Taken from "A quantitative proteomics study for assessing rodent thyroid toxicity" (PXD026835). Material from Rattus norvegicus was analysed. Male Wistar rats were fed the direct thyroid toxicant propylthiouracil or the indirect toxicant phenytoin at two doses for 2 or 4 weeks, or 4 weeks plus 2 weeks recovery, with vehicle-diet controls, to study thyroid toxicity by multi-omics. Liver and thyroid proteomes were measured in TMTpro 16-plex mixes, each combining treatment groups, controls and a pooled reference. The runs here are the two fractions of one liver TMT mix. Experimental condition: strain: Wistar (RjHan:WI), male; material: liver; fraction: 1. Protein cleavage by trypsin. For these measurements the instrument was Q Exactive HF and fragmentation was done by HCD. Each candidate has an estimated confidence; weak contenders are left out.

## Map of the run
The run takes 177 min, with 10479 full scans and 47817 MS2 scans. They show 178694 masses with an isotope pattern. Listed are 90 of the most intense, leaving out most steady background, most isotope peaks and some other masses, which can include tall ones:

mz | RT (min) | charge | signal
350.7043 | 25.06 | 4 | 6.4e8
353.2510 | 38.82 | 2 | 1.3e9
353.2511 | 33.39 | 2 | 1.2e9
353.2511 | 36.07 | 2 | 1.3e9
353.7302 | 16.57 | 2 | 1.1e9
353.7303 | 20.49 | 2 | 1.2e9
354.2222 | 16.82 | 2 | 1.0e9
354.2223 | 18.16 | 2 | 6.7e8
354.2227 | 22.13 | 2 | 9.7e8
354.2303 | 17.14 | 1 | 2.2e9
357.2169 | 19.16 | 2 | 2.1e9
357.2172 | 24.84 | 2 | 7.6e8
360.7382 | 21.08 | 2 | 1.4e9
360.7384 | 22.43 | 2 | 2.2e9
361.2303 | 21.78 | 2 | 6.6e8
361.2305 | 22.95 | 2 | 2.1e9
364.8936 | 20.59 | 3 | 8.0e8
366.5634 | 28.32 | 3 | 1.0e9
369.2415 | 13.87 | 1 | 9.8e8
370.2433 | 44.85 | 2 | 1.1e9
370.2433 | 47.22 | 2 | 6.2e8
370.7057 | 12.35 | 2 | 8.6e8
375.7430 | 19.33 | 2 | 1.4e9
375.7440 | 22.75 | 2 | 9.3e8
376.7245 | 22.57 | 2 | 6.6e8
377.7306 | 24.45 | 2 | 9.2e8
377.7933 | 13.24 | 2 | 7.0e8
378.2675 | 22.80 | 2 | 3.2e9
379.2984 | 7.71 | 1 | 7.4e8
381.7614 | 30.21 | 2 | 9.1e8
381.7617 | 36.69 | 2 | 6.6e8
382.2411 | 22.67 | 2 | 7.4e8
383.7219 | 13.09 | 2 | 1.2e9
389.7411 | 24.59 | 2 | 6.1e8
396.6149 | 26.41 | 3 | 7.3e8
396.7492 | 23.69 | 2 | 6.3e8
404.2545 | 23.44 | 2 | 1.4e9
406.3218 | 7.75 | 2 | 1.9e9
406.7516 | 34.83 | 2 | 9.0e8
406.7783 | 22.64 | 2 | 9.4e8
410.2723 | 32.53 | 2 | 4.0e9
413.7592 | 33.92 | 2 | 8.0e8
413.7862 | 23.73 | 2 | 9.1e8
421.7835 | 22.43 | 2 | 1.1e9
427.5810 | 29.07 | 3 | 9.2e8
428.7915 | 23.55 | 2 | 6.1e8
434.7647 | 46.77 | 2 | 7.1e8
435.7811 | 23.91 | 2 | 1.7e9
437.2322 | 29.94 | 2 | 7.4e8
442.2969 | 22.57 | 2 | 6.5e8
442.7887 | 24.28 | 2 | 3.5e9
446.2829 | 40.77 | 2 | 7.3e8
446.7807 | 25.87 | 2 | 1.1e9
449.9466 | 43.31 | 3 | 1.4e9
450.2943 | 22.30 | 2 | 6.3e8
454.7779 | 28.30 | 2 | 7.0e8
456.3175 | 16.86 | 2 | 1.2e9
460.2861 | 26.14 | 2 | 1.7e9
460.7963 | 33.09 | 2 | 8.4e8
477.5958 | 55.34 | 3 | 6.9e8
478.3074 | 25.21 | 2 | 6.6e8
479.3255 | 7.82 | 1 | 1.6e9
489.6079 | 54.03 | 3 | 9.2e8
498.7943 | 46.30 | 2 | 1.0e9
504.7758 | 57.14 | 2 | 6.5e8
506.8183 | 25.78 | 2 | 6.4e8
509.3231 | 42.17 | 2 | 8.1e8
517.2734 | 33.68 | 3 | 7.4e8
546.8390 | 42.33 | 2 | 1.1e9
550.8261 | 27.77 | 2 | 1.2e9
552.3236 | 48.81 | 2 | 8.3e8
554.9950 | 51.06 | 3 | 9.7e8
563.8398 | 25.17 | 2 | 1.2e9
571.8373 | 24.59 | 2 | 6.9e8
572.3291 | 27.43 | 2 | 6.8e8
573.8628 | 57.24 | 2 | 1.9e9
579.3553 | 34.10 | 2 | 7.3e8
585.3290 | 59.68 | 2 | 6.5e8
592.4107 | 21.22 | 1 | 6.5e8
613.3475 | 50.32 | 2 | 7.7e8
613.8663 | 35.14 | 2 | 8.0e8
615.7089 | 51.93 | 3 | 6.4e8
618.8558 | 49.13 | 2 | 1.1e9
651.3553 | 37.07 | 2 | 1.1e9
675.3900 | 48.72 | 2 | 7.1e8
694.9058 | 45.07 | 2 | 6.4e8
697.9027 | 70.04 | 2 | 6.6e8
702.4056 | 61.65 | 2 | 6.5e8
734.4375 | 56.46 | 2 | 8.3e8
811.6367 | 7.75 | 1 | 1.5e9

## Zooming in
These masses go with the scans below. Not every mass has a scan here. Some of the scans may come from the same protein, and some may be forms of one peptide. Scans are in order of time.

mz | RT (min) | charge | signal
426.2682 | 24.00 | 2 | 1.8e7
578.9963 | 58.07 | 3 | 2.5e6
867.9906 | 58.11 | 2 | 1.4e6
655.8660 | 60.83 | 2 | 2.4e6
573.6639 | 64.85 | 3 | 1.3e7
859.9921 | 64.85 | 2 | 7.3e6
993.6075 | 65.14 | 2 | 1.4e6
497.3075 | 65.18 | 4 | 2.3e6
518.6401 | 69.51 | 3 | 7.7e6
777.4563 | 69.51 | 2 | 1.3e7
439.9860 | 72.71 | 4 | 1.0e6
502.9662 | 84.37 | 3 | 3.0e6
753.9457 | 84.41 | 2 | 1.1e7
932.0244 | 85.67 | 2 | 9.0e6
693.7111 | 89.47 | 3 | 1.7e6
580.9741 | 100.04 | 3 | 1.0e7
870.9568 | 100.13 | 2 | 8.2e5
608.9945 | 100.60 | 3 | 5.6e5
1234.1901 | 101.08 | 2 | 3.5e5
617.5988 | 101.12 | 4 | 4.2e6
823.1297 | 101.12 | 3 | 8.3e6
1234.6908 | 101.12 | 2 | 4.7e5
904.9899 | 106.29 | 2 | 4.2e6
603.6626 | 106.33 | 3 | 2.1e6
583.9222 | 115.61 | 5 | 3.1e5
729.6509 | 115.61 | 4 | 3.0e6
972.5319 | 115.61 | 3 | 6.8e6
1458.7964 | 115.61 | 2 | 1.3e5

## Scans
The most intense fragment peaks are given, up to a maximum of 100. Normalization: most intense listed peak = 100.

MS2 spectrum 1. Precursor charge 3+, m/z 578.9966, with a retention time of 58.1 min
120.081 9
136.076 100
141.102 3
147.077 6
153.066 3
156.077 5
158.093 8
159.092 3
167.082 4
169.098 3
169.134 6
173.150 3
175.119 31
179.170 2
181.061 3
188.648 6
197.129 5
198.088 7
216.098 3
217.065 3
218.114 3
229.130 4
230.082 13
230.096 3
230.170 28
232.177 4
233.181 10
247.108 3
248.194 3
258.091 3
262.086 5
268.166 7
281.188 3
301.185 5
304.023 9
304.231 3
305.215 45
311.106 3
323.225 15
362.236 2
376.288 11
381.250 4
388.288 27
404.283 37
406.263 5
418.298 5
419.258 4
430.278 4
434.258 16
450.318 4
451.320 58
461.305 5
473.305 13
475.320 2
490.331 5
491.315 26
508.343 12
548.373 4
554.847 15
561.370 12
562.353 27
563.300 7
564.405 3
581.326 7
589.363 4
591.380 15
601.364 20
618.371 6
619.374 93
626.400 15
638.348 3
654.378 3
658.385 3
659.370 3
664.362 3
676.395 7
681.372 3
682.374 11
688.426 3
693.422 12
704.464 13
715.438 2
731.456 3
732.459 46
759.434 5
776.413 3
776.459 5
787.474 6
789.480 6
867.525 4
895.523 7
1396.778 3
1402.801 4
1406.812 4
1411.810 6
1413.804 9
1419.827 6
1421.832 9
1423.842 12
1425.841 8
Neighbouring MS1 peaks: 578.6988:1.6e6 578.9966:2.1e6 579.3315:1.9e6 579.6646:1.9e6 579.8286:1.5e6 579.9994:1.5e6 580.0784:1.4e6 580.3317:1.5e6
Plausible peptides:
1. [TMTpro]-VSQLYM[Oxidation]NQK[TMTpro], probability 0.99
Fragment matches:
136.076	imm Y
198.088	int. SQ-18
216.098	int. SQ
262.086	int. M[Oxidation]N
305.215	whole tag
311.106	int. YM[Oxidation]
376.288	a1
404.283	b1
451.320	y1
473.305	b2-18
491.315	b2
561.370	y2-18
562.353	y2-17
591.380	a3
601.364	b3-18
619.374	b3
676.395	y3-17
693.422	y3
704.464	a4
715.438	b4-17
732.459	b4
776.459	y4-64
867.525	a5
895.523	b5

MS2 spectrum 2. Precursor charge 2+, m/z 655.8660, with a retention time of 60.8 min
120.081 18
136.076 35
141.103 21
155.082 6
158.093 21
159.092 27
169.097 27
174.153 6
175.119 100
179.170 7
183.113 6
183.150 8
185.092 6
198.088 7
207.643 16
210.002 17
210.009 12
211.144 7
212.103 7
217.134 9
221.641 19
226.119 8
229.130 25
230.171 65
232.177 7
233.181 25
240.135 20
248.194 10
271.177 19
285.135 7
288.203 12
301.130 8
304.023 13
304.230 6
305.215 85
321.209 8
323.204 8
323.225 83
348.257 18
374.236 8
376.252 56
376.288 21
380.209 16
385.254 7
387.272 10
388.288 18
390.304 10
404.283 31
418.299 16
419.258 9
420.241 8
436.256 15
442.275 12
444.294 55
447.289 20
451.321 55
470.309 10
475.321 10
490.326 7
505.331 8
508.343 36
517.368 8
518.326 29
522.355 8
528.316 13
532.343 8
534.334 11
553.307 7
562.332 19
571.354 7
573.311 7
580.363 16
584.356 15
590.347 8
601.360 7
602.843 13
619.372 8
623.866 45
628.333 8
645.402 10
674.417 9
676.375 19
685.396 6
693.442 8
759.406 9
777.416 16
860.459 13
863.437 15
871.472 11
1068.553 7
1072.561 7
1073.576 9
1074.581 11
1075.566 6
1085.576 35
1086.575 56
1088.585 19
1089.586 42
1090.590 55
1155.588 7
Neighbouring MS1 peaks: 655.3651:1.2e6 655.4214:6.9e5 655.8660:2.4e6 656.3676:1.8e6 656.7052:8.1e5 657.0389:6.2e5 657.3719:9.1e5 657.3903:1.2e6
Plausible peptides:
1. [TMTpro]-AWNTM[Oxidation]VLR, probability 0.90
Fragment matches:
158.093	y1-17
159.092	imm W
175.119	y1
271.177	y2-17
288.203	y2
305.215	whole tag
348.257	a1
376.252	b1
387.272	y3
470.309	y4-64
534.334	a2
562.332	b2
571.354	y5-64
623.866	precursor-64^2
676.375	b3
685.396	y6-64
759.406	b4-18
777.416	b4
860.459	b5-64

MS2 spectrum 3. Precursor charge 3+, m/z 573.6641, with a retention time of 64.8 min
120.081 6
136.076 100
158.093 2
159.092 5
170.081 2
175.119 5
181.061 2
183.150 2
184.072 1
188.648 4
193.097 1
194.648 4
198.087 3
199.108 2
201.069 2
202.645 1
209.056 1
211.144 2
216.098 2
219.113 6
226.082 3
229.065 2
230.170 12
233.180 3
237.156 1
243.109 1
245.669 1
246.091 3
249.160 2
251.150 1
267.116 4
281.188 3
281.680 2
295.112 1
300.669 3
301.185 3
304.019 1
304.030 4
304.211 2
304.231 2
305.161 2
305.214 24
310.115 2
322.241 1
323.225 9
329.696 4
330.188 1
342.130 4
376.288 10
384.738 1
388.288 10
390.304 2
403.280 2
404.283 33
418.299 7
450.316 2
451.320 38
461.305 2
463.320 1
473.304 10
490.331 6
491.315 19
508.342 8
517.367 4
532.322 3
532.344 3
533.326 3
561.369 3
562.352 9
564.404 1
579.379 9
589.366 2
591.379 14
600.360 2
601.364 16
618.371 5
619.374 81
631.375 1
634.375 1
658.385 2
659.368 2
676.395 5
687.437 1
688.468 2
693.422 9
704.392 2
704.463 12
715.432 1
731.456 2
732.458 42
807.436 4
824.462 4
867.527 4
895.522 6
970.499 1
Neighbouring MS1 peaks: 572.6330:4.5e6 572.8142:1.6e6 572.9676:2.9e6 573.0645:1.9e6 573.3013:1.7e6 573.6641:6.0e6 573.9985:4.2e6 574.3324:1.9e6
Compared with scan 1, this peptide measures about 16.00 Da lighter. Shared peaks include that scan's b1, b2, b3, b4, b5, y1 and y3.
Plausible peptides:
1. [TMTpro]-VSQLYMNQK[TMTpro], probability 0.99
Fragment matches:
136.076	imm Y
198.087	int. SQ-18
216.098	int. SQ
243.109	int. NQ
246.091	int. MN
267.116	int. YM-28
281.680	y2-17^2
295.112	int. YM
305.214	whole tag
376.288	a1
404.283	b1
451.320	y1
463.320	a2
473.304	b2-18
491.315	b2
561.369	y2-18
562.352	y2-17
579.379	y2
591.379	a3
601.364	b3-18
619.374	b3
676.395	y3-17
693.422	y3
704.463	a4
715.432	b4-17
732.458	b4
807.436	y4-17
824.462	y4
867.527	a5
895.522	b5
970.499	y5-17

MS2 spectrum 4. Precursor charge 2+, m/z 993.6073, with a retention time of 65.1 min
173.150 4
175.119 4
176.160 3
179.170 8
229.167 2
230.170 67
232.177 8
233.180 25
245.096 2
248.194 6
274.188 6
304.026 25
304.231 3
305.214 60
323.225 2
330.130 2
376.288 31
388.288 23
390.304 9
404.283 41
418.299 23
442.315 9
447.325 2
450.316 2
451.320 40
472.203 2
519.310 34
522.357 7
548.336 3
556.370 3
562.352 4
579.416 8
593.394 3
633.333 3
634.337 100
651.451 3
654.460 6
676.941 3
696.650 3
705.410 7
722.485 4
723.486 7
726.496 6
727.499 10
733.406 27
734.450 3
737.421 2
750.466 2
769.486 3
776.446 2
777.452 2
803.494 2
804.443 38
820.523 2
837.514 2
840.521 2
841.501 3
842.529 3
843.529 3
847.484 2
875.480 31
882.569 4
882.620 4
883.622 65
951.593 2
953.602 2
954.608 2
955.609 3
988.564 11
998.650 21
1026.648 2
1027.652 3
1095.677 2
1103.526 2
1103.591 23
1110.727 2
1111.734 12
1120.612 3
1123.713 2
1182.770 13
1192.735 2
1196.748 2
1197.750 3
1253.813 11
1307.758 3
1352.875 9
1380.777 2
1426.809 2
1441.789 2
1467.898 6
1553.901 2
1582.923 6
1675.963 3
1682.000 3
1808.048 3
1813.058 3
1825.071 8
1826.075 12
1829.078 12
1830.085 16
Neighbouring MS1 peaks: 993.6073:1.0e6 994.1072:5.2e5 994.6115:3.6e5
Plausible peptides:
1. [TMTpro]-VDDVAALDK[TMTpro]K[TMTpro], probability 0.99
Fragment matches:
305.214	whole tag
330.130	int. DDV
376.288	a1
404.283	b1
451.320	y1
519.310	b2
548.336	int. DK[TMTpro]
634.337	b3
676.941	y7^2
705.410	a4
733.406	b4
734.450	y8^2
776.446	a5
804.443	b5
847.484	a6
875.480	b6
883.622	y2
988.564	b7
998.650	y3
1103.591	b8
1111.734	y4
1182.770	y5
1253.813	y6
1352.875	y7
1467.898	y8
1582.923	y9

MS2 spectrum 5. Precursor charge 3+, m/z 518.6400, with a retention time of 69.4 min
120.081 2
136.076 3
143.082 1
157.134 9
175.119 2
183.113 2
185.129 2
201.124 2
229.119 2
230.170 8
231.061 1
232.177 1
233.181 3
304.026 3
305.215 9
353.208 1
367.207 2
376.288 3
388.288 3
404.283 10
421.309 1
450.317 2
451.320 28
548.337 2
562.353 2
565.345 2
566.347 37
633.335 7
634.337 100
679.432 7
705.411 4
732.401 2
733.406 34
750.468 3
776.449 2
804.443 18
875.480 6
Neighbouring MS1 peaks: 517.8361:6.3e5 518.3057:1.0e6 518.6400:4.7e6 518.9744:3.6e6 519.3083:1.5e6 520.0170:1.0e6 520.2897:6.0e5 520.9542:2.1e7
Relative to scan 4, the neutral mass is about 432.30 Da lighter. Recurring here: scan 4's b1, b3, b4, b5, b6 and y1. Moved by the same mass: scan 4's y3 to 566.347 (y2 here), y4 to 679.432 (y3 here), y5 to 750.468 (y4 here).
Plausible peptides:
1. [TMTpro]-VDDVAALDK[TMTpro], probability 0.99
Fragment matches:
143.082	int. AA
157.134	int. AL-28
185.129	int. AL
201.124	int. LD-28
229.119	int. LD
231.061	int. DD
305.215	whole tag
376.288	a1
404.283	b1
451.320	y1
548.337	y2-18
566.347	y2
634.337	b3
679.432	y3
705.411	a4
733.406	b4
750.468	y4
776.449	a5
804.443	b5
875.480	b6

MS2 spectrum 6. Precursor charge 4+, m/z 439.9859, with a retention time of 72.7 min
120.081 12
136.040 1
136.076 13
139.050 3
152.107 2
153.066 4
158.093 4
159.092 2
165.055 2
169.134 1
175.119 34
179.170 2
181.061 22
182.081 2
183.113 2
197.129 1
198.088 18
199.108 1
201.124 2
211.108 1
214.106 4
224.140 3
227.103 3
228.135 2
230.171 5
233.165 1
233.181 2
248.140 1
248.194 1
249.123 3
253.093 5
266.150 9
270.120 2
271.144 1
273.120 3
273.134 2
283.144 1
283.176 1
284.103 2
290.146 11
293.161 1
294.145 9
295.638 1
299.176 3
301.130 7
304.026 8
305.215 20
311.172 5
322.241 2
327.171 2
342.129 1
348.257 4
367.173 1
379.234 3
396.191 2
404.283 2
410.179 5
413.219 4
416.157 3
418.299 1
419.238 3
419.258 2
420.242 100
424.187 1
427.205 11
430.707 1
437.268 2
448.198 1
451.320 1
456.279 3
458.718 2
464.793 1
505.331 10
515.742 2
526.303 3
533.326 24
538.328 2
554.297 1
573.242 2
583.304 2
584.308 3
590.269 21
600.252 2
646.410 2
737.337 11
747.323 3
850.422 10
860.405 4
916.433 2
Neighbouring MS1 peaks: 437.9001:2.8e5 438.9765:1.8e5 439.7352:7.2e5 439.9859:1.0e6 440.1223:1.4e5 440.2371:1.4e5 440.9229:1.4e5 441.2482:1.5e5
Plausible peptides:
1. [TMTpro]-DIINM[Oxidation]LFYHDR, probability 0.90
Fragment matches:
120.081	imm F
136.076	imm Y
158.093	y1-17
175.119	y1
214.106	y3^2
228.135	int. IN
253.093	int. HD
273.120	y2-17
273.134	int. YH-28
290.146	y2
295.638	y4^2
301.130	int. YH
305.215	whole tag
410.179	y3-17
416.157	int. YHD
420.242	b1
427.205	y3
448.198	int. FYH
505.331	a2
533.326	b2
573.242	y4-17
590.269	y4
646.410	b3
737.337	y5
850.422	y6

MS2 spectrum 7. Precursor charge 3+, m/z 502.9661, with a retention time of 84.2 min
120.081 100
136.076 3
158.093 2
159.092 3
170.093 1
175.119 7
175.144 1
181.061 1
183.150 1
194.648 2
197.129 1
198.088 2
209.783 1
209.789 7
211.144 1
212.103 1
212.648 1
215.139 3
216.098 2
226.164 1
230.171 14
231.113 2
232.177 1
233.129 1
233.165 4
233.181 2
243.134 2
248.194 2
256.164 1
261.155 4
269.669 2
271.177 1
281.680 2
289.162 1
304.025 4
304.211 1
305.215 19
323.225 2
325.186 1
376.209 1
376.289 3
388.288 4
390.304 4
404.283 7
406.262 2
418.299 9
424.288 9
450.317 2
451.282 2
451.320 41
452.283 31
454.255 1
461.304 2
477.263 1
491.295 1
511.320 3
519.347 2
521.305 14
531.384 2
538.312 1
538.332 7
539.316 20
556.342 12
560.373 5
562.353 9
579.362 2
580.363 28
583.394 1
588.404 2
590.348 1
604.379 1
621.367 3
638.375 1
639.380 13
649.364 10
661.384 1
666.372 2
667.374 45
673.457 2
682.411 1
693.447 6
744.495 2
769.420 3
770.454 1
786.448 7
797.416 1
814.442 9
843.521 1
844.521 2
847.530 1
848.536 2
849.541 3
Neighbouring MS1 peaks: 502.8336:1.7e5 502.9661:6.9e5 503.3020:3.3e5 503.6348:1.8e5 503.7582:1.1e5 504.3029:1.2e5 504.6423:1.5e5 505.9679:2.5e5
Plausible peptides:
1. [TMTpro]-FSQFLEK[TMTpro], probability 0.99
Fragment matches:
120.081	imm F
198.088	int. SQ-18
215.139	int. LE-28
216.098	int. SQ
226.164	y1^2
243.134	int. LE
281.680	y2-18^2
305.215	whole tag
424.288	a1
451.320	y1
452.283	b1
511.320	a2
521.305	b2-18
539.316	b2
562.353	y2-18
580.363	y2
639.380	a3
649.364	b3-18
667.374	b3
693.447	y3
786.448	a4
797.416	b4-17
814.442	b4

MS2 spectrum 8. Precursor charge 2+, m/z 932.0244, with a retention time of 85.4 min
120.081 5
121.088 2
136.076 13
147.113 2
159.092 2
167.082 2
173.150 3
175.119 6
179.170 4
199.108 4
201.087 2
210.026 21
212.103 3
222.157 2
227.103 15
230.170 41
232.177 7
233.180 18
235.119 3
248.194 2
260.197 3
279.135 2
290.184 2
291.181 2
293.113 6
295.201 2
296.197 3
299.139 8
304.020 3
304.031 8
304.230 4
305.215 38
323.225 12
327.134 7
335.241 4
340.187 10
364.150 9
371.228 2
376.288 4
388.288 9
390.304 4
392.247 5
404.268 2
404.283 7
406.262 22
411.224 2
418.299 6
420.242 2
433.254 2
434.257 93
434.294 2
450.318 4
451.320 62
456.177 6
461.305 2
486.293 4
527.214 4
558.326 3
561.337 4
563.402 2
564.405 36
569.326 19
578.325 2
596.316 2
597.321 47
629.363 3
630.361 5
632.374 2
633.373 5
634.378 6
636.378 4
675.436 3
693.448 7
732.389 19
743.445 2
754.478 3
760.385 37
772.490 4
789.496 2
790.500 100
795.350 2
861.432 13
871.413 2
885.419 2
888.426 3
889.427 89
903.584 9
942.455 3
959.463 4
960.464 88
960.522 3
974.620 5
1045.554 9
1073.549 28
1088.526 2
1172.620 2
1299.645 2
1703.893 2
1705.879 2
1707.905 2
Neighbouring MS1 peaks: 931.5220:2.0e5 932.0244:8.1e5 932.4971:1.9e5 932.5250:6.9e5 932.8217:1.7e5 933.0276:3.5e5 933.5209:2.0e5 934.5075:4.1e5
Plausible peptides:
1. [TMTpro]-EYYEALPELK[TMTpro], probability 0.99
Fragment matches:
136.076	imm Y
199.108	int. PE-28
201.087	int. EA
227.103	int. PE
293.113	int. YE
299.139	int. YY-28
305.215	whole tag
327.134	int. YY
340.187	int. LPE
364.150	int. YEA
406.262	a1
411.224	int. EALP
434.257	b1
434.294	y1-17
451.320	y1
456.177	int. YYE
527.214	int. YYEA
564.405	y2
569.326	a2
597.321	b2
675.436	y3-18
693.448	y3
732.389	a3
760.385	b3
772.490	y4-18
790.500	y4
861.432	a4
871.413	b4-18
889.427	b4
903.584	y5
942.455	b5-18
960.464	b5
974.620	y6
1045.554	a6
1073.549	b6
1299.645	b8

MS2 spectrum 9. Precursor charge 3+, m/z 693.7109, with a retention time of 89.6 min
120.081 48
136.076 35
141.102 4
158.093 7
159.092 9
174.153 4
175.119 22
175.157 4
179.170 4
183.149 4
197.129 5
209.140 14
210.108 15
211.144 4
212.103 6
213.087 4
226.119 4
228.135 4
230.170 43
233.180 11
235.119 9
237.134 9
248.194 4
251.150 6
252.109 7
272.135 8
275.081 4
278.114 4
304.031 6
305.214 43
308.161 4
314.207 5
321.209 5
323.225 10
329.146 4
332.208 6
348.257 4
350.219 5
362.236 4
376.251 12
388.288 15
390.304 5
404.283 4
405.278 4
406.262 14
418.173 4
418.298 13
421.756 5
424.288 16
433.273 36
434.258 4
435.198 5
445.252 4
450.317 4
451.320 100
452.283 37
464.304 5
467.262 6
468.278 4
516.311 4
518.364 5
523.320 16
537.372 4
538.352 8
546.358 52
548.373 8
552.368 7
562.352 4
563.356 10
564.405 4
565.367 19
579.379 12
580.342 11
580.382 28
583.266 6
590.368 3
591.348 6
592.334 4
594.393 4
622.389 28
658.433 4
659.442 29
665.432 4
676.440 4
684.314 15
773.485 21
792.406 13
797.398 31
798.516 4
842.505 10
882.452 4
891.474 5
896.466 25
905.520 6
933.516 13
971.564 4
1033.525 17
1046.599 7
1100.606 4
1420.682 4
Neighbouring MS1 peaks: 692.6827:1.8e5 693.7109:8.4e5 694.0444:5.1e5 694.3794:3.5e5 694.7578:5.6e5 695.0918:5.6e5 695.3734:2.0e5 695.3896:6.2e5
Plausible peptides:
1. [TMTpro]-QLLNC[Carbamidomethyl]LHVITMYNR, probability 0.99
Fragment matches:
136.076	imm Y
158.093	y1-17
175.119	y1
272.135	y2-17
305.214	whole tag
314.207	int. VIT
350.219	int. LHV
405.278	a1
433.273	b1
435.198	y3-17
445.252	int. VITM
518.364	a2
546.358	b2
583.266	y4
592.334	b7^2
659.442	b3
684.314	y5
773.485	b4
797.398	y6
896.466	y7
905.520	a5
933.516	b5
1033.525	y8
1046.599	b6
1420.682	y11

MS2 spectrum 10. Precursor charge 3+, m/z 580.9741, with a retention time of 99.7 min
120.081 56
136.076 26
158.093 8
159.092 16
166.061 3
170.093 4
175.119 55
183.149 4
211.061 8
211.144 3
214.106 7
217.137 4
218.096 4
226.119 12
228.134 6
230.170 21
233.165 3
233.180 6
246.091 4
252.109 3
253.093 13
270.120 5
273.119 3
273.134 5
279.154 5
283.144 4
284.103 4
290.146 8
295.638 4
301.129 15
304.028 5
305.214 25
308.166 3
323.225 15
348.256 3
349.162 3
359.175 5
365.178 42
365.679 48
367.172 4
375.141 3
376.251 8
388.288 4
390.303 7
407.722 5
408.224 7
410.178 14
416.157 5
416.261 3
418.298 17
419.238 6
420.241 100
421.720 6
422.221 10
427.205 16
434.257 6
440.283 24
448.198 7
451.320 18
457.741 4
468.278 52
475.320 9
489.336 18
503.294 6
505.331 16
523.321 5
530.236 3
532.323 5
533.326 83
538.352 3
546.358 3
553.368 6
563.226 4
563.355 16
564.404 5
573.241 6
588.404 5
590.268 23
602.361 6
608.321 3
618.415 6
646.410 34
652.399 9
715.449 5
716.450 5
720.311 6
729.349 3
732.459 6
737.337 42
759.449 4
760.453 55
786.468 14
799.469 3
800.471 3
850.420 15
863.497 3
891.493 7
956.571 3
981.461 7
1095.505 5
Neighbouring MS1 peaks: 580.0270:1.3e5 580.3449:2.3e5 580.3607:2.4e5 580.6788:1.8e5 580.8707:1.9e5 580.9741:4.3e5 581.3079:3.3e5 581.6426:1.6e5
Against scan 6, this peptide measures about 16.01 Da lighter. Recurring here: scan 6's y1, y2, y3, y3^2, y4, y4^2, y5 and y6.
Plausible peptides:
1. [TMTpro]-DIINMLFYHDR, probability 0.99
Fragment matches:
120.081	imm F
136.076	imm Y
158.093	y1-17
175.119	y1
214.106	y3^2
218.096	int. NM-28
228.134	int. IN
246.091	int. NM
253.093	int. HD
273.119	y2-17
273.134	int. YH-28
290.146	y2
295.638	y4^2
301.129	int. YH
305.214	whole tag
359.175	int. INM
410.178	y3-17
416.157	int. YHD
420.241	b1
427.205	y3
448.198	int. FYH
505.331	a2
533.326	b2
563.226	int. FYHD
573.241	y4-17
590.268	y4
618.415	a3
646.410	b3
720.311	y5-17
732.459	a4
737.337	y5
760.453	b4
850.420	y6
863.497	a5
891.493	b5
981.461	y7
1095.505	y8

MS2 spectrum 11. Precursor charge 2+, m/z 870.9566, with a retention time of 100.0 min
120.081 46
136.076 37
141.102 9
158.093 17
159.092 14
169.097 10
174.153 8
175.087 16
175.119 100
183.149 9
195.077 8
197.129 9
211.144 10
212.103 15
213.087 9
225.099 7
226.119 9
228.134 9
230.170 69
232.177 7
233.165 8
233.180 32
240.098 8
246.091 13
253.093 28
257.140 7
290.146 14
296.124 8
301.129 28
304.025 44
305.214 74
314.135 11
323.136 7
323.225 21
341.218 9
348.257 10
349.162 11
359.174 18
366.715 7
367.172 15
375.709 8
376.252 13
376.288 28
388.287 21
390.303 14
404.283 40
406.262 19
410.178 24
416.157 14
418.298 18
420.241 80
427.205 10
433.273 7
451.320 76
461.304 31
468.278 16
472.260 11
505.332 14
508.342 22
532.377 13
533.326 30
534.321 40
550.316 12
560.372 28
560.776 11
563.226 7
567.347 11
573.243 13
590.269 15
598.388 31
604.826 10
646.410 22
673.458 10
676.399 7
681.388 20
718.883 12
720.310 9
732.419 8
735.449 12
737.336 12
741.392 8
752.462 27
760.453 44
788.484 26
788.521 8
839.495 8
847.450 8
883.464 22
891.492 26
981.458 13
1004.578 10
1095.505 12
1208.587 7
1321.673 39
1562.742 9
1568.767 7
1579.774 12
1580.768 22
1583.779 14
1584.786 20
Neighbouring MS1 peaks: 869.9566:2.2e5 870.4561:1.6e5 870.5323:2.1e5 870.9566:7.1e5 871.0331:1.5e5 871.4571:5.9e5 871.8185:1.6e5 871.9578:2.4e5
The same neutral mass as scan 10, in a different charge state and at about the same time. The peaks in common include that scan's b5, y1, y2, y3, y4, y5, y7 and y8.
Plausible peptides:
1. [TMTpro]-DIINMLFYHDR, probability 0.99
Fragment matches:
120.081	imm F
136.076	imm Y
158.093	y1-17
175.119	y1
290.146	y2
305.214	whole tag
341.218	int. IIN
359.174	int. INM
410.178	y3-17
416.157	int. YHD
420.241	b1
427.205	y3
472.260	int. IINM
505.332	a2
533.326	b2
563.226	int. FYHD
573.243	y4-17
590.269	y4
646.410	b3
720.310	y5-17
737.336	y5
760.453	b4
891.492	b5
981.458	y7
1004.578	b6
1095.505	y8
1208.587	y9
1321.673	y10
Another precursor seems to contribute: [TMTpro]-VGVIDLSPFGK[TMTpro], 2+, precursor 870.53. Ions: y1 451.320, b2 461.304, y2 508.342, b3 560.372, b4 673.458, y4 752.462, b5 788.484, y5 839.495

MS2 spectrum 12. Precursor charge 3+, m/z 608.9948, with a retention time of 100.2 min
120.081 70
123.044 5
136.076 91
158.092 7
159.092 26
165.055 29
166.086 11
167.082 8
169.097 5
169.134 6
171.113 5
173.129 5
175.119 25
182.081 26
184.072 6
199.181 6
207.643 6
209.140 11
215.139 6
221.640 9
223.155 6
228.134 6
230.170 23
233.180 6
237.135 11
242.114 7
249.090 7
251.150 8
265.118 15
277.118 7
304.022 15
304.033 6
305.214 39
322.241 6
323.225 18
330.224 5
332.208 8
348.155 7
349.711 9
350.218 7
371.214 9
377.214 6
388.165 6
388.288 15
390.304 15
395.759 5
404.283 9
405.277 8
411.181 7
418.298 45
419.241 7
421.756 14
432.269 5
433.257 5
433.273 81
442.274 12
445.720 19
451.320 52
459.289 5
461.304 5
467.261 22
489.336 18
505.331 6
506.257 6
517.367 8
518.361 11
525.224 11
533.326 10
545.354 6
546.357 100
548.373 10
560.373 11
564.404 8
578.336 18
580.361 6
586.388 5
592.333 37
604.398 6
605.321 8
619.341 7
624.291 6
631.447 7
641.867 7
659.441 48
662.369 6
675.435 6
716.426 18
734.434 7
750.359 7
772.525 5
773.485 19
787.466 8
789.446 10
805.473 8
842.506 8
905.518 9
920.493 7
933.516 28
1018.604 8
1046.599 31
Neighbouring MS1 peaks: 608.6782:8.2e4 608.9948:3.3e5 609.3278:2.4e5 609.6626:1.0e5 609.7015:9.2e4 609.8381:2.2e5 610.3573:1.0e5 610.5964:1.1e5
Compared with scan 9, this peptide measures about 254.15 Da lighter. Shared peaks include that scan's b1, b2, b3, b4, b5, b6 and b7^2.
Plausible peptides:
1. [TMTpro]-QLLNC[Carbamidomethyl]LHVITM[Oxidation]Y, probability 0.99
Fragment matches:
136.076	imm Y
182.081	y1
265.118	y2-64
305.214	whole tag
350.218	int. LHV
388.165	int. LNC[Carbamidomethyl]
405.277	a1
411.181	int. C[Carbamidomethyl]LH
433.273	b1
518.361	a2
525.224	int. NC[Carbamidomethyl]LH
546.357	b2
592.333	b7^2
631.447	a3
641.867	b8^2
659.441	b3
773.485	b4
905.518	a5
933.516	b5
1018.604	a6
1046.599	b6

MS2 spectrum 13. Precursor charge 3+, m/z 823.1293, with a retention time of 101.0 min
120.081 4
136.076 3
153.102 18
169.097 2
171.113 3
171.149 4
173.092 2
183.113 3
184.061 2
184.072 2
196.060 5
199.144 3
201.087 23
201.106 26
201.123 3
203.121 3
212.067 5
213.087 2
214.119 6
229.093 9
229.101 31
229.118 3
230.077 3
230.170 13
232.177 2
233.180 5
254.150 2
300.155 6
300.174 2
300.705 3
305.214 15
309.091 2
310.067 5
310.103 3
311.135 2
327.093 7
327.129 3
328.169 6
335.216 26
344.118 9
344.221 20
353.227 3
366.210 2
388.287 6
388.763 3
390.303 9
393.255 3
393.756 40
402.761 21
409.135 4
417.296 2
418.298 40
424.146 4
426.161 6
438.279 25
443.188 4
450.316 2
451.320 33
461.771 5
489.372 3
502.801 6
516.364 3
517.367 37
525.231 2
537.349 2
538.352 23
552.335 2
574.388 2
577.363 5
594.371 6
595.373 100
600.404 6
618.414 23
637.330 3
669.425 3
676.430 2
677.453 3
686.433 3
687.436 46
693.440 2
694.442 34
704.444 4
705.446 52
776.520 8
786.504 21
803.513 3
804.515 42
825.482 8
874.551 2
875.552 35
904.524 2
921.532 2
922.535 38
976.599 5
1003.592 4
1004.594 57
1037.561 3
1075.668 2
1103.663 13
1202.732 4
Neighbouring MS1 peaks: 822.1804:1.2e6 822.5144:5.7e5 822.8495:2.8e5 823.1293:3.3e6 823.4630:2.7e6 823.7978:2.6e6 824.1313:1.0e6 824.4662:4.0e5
Plausible peptides:
1. [TMTpro]-LVTSVAEVVNNDPMVGSK[TMTpro], probability 0.99
Fragment matches:
171.113	int. VA
171.149	int. VV-28
173.092	int. AE-28
183.113	int. VT-18
199.144	int. VV
201.087	int. AE
201.106	int. PM-28
201.123	int. VT
213.087	int. DP
214.119	int. VN
229.093	int. NN
229.101	int. PM
229.118	int. EV
230.077	int. ND
300.155	int. VAE
305.214	whole tag
327.129	int. NDP
328.169	int. PMV
344.118	int. NND
390.303	a1
418.298	b1
443.188	int. VNND
451.320	y1
461.771	y6^2
489.372	a2
517.367	b2
538.352	y2
577.363	y3-18
595.373	y3
600.404	b3-18
618.414	b3
676.430	y4-18
677.453	a4
687.436	b4-18
694.442	y4
705.446	b4
776.520	a5
786.504	b5-18
804.515	b5
825.482	y5
875.552	b6
904.524	y6-18
922.535	y6
976.599	a7
1004.594	b7
1037.561	y7
1075.668	a8
1103.663	b8
1202.732	b9

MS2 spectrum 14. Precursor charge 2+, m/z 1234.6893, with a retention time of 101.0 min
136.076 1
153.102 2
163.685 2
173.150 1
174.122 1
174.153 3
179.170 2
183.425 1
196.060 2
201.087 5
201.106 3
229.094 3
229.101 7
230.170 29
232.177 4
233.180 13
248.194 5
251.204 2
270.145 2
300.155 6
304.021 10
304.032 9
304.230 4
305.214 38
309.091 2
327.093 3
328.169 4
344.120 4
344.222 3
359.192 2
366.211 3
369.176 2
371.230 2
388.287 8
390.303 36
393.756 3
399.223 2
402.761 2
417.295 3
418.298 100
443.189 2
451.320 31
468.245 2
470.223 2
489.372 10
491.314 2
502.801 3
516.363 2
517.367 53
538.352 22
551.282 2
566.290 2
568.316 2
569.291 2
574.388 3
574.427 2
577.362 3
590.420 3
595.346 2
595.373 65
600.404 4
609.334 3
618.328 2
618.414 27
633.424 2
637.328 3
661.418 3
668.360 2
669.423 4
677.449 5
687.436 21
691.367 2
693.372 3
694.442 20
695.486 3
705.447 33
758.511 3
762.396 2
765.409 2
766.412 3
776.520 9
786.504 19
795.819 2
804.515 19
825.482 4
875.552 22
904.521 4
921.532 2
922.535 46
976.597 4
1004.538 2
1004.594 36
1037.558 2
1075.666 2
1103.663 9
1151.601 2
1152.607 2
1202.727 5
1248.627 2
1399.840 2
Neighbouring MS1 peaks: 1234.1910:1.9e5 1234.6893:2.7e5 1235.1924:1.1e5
Plausible peptides:
1. [TMTpro]-LVTSVAEVVNNDPMVGSK[TMTpro] isolated at M+1, probability 0.98
Fragment matches:
201.087	int. AE
201.106	int. PM-28
229.094	int. NN
229.101	int. PM
300.155	int. VAE
305.214	whole tag
328.169	int. PMV
344.120	int. NND
359.192	int. TSVA
390.303	a1
399.223	int. VAEV
418.298	b1
443.189	int. VNND
451.320	y1
489.372	a2
517.367	b2
538.352	y2
577.362	y3-18
590.420	a3
595.373	y3
600.404	b3-18
618.414	b3
677.449	a4
687.436	b4-18
694.442	y4
705.447	b4
776.520	a5
786.504	b5-18
804.515	b5
825.482	y5
875.552	b6
904.521	y6-18
922.535	y6
976.597	a7
1004.594	b7
1037.558	y7
1075.666	a8
1103.663	b8
1151.601	y8
1152.607	y8 iso1
1202.727	b9
1248.627	y9-17

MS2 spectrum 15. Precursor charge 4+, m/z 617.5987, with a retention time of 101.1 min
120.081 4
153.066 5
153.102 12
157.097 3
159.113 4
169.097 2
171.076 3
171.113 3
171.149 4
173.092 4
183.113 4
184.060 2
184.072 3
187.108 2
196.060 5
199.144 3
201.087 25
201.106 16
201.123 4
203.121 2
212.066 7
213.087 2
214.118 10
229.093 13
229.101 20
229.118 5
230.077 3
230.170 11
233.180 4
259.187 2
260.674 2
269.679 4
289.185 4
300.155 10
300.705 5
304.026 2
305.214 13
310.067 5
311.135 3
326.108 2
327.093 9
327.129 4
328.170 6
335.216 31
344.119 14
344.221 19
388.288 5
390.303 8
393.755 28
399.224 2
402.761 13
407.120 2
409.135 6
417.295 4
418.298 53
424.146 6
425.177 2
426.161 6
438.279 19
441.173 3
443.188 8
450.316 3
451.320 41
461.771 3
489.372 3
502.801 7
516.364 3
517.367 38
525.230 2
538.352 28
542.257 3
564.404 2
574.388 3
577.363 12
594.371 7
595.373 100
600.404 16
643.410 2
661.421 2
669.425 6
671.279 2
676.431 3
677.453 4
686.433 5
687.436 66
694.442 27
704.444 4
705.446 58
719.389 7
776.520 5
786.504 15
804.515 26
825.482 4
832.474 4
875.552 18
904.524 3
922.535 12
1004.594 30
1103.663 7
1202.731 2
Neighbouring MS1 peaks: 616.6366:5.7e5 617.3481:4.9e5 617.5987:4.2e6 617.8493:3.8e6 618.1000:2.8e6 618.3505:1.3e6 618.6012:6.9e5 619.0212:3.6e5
Same neutral mass as scan 13, at another charge and at about the same time. The peaks in common include that scan's b9, y1, y2, y3, y4, y5, y6 and y6^2.
Plausible peptides:
1. [TMTpro]-LVTSVAEVVNNDPMVGSK[TMTpro], probability 0.99
Fragment matches:
157.097	int. VG
159.113	int. SV-28
169.097	int. SV-18
171.113	int. VA
171.149	int. VV-28
173.092	int. AE-28
183.113	int. VT-18
187.108	int. SV
199.144	int. VV
201.087	int. AE
201.106	int. PM-28
201.123	int. VT
213.087	int. DP
214.118	int. VN
229.093	int. NN
229.101	int. PM
229.118	int. EV
230.077	int. ND
260.674	y2-18^2
269.679	y2^2
289.185	y3-18^2
300.155	int. VAE
305.214	whole tag
327.129	int. NDP
328.170	int. PMV
344.119	int. NND
390.303	a1
399.224	int. VAEV
418.298	b1
441.173	int. NNDP
443.188	int. VNND
451.320	y1
461.771	y6^2
489.372	a2
517.367	b2
538.352	y2
577.363	y3-18
595.373	y3
600.404	b3-18
676.431	y4-18
677.453	a4
687.436	b4-18
694.442	y4
705.446	b4
776.520	a5
786.504	b5-18
804.515	b5
825.482	y5
875.552	b6
904.524	y6-18
922.535	y6
1004.594	b7
1103.663	b8
1202.731	b9

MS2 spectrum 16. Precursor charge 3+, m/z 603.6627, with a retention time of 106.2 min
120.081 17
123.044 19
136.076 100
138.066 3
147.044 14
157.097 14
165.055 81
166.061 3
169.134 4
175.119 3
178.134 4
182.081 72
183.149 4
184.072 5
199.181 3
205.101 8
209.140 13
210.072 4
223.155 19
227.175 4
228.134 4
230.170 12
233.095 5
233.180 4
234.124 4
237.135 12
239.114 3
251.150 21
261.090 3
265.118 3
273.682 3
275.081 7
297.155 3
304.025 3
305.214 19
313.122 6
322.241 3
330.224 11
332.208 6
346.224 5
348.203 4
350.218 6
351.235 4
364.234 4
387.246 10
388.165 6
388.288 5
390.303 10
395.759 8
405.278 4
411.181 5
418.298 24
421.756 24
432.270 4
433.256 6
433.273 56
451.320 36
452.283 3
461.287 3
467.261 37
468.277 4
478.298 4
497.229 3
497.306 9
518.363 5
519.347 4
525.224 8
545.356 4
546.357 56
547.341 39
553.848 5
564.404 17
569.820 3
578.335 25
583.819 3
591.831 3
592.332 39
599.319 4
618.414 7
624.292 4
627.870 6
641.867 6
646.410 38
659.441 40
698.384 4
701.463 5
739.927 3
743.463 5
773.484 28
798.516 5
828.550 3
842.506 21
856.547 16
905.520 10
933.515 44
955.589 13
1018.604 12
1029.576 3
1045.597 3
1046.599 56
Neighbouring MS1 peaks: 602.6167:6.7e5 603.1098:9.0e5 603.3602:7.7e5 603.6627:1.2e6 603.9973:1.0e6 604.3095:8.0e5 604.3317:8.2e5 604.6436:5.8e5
Compared with scan 12, this peptide measures about 16.00 Da lighter. Shared peaks include scan 12's b2, b3, b4, b5, b6, b7^2, b8^2 and y1.
Plausible peptides:
1. [TMTpro]-QLLNC[Carbamidomethyl]LHVITMY, probability 0.99
Fragment matches:
136.076	imm Y
182.081	y1
305.214	whole tag
313.122	y2
350.218	int. LHV
388.165	int. LNC[Carbamidomethyl]
405.278	a1
411.181	int. C[Carbamidomethyl]LH
433.273	b1
518.363	a2
525.224	int. NC[Carbamidomethyl]LH
546.357	b2
583.819	b7-17^2
592.332	b7^2
641.867	b8^2
659.441	b3
739.927	b10-18^2
773.484	b4
905.520	a5
933.515	b5
1018.604	a6
1029.576	b6-17
1046.599	b6

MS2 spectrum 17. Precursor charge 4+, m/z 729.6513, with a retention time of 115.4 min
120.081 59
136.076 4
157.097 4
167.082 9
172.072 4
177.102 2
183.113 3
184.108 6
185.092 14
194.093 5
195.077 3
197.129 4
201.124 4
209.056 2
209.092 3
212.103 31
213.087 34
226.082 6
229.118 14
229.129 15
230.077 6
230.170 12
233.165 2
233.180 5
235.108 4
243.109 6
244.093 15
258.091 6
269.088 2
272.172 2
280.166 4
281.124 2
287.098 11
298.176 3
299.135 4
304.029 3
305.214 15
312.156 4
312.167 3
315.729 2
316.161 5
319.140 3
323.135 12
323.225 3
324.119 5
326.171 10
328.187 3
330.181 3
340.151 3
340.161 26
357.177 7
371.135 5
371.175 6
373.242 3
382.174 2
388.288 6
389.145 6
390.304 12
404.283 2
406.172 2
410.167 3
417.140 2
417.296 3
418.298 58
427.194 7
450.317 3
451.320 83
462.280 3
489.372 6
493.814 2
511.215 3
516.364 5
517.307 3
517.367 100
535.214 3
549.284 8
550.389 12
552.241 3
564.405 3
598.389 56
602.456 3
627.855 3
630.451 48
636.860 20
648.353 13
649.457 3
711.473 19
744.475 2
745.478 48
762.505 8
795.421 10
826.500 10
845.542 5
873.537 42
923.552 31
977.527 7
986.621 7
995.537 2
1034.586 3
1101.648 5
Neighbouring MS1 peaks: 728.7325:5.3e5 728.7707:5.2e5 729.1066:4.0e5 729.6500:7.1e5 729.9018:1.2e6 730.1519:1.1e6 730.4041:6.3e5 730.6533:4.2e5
Plausible peptides:
1. [TMTpro]-LVIDQIDNGFFSPNQPDLFK[TMTpro], probability 0.99
Fragment matches:
120.081	imm F
157.097	int. SP-28
167.082	int. SP-18
172.072	int. NG
184.108	int. PN-28
185.092	int. SP
201.124	int. ID-28
212.103	int. PN
213.087	int. PD
229.118	int. ID
230.077	int. DN
235.108	int. FS
243.109	int. NQ
244.093	int. DQ
281.124	int. SPN-18
287.098	int. DNG
299.135	int. SPN
305.214	whole tag
319.140	int. NGF
326.171	int. PDL
328.187	int. VID
340.161	int. PNQ
357.177	int. IDQ
382.174	int. FFS
390.304	a1
418.298	b1
427.194	int. SPNQ
451.320	y1
462.280	y5^2
489.372	a2
517.307	y6-18^2
517.367	b2
552.241	int. PNQPD
598.389	y2
602.456	a3
630.451	b3
711.473	y3
745.478	b4
826.500	y4
845.542	a5
873.537	b5
923.552	y5
986.621	b6
1034.586	y6-17
1101.648	b7

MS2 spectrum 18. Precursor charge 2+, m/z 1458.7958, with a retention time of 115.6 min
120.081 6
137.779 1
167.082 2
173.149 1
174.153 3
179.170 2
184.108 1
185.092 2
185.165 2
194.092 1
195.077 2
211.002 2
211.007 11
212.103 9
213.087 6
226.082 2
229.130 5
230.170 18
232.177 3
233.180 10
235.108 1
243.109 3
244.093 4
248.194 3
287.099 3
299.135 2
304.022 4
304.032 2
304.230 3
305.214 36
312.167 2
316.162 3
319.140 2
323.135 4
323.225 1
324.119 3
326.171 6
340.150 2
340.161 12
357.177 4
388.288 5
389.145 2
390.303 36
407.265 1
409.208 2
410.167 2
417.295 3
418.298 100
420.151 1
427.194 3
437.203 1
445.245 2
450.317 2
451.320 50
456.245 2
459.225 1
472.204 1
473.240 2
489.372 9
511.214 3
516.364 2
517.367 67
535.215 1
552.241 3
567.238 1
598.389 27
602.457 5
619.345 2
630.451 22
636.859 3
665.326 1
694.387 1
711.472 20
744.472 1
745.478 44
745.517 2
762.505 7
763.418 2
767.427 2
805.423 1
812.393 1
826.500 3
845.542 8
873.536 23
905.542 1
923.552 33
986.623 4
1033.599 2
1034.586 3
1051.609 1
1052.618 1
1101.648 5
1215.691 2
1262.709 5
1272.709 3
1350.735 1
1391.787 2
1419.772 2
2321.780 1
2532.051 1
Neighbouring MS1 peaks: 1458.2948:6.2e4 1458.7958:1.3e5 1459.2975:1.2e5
Plausible peptides:
1. [TMTpro]-LVIDQIDNGFFSPNQPDLFK[TMTpro] isolated at M+1, probability 0.99
Fragment matches:
120.081	imm F
167.082	int. SP-18
184.108	int. PN-28
185.092	int. SP
212.103	int. PN
213.087	int. PD
235.108	int. FS
243.109	int. NQ
244.093	int. DQ
287.099	int. DNG
299.135	int. SPN
305.214	whole tag
319.140	int. NGF
326.171	int. PDL
340.161	int. PNQ
357.177	int. IDQ
390.303	a1
418.298	b1
427.194	int. SPNQ
451.320	y1
456.245	int. VIDQ
472.204	int. DQID
473.240	int. PDLF
489.372	a2
517.367	b2
552.241	int. PNQPD
598.389	y2
602.457	a3
630.451	b3
665.326	int. PNQPDL
711.472	y3
745.478	b4
826.500	y4
845.542	a5
873.536	b5
905.542	y5-18
923.552	y5
986.623	b6
1033.599	y6-18
1034.586	y6-17
1051.609	y6
1052.618	y6 iso1
1101.648	b7
1215.691	b8
1262.709	y8
1272.709	b9
1391.787	a10
1419.772	b10

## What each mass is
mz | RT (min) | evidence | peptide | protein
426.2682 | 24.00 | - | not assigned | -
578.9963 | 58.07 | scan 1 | [TMTpro]-VSQLYM[Oxidation]NQK[TMTpro] | Pygl
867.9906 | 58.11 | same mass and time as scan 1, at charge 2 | [TMTpro]-VSQLYM[Oxidation]NQK[TMTpro] | Pygl
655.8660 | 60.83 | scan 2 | [TMTpro]-AWNTM[Oxidation]VLR | Pygl
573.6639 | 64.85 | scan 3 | [TMTpro]-VSQLYMNQK[TMTpro] | Pygl
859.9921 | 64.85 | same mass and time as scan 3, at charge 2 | [TMTpro]-VSQLYMNQK[TMTpro] | Pygl
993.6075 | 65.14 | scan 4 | [TMTpro]-VDDVAALDK[TMTpro]K[TMTpro] | Pygl
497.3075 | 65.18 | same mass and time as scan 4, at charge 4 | [TMTpro]-VDDVAALDK[TMTpro]K[TMTpro] | Pygl
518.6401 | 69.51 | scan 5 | [TMTpro]-VDDVAALDK[TMTpro] | Pygl
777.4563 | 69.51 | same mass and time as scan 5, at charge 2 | [TMTpro]-VDDVAALDK[TMTpro] | Pygl
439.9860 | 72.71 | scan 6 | [TMTpro]-DIINM[Oxidation]LFYHDR | Pygl
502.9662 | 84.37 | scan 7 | [TMTpro]-FSQFLEK[TMTpro] | Pygl
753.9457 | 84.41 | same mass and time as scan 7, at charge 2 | [TMTpro]-FSQFLEK[TMTpro] | Pygl
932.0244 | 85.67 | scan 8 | [TMTpro]-EYYEALPELK[TMTpro] | Pygl
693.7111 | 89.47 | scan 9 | [TMTpro]-QLLNC[Carbamidomethyl]LHVITMYNR | Pygl
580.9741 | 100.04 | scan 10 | [TMTpro]-DIINMLFYHDR | Pygl
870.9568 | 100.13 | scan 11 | [TMTpro]-DIINMLFYHDR | Pygl
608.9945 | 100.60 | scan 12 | [TMTpro]-QLLNC[Carbamidomethyl]LHVITM[Oxidation]Y | Pygl
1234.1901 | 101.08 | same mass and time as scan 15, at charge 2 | [TMTpro]-LVTSVAEVVNNDPMVGSK[TMTpro] | Pygl
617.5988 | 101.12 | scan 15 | [TMTpro]-LVTSVAEVVNNDPMVGSK[TMTpro] | Pygl
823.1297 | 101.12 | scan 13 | [TMTpro]-LVTSVAEVVNNDPMVGSK[TMTpro] | Pygl
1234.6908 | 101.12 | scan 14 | [TMTpro]-LVTSVAEVVNNDPMVGSK[TMTpro] isolated at M+1 | Pygl
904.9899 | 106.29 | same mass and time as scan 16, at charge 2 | [TMTpro]-QLLNC[Carbamidomethyl]LHVITMY | Pygl
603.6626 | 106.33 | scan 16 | [TMTpro]-QLLNC[Carbamidomethyl]LHVITMY | Pygl
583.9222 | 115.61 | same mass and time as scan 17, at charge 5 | [TMTpro]-LVIDQIDNGFFSPNQPDLFK[TMTpro] | Pygl
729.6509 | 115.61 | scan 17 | [TMTpro]-LVIDQIDNGFFSPNQPDLFK[TMTpro] | Pygl
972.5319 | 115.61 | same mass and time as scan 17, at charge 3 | [TMTpro]-LVIDQIDNGFFSPNQPDLFK[TMTpro] | Pygl
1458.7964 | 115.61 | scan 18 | [TMTpro]-LVIDQIDNGFFSPNQPDLFK[TMTpro] isolated at M+1 | Pygl

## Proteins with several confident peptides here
- Scans 1, 2, 3, 4, 5, 6, 7, 8, 9, 10, 11, 12, 13, 14, 15, 16, 17 and 18: 11 peptides of Glycogen phosphorylase, liver form (Pygl, P09811). These scans cover residues 546-552, 577-590, 623-640, 716-725, 731-771 and 788-804 of its 850 residues.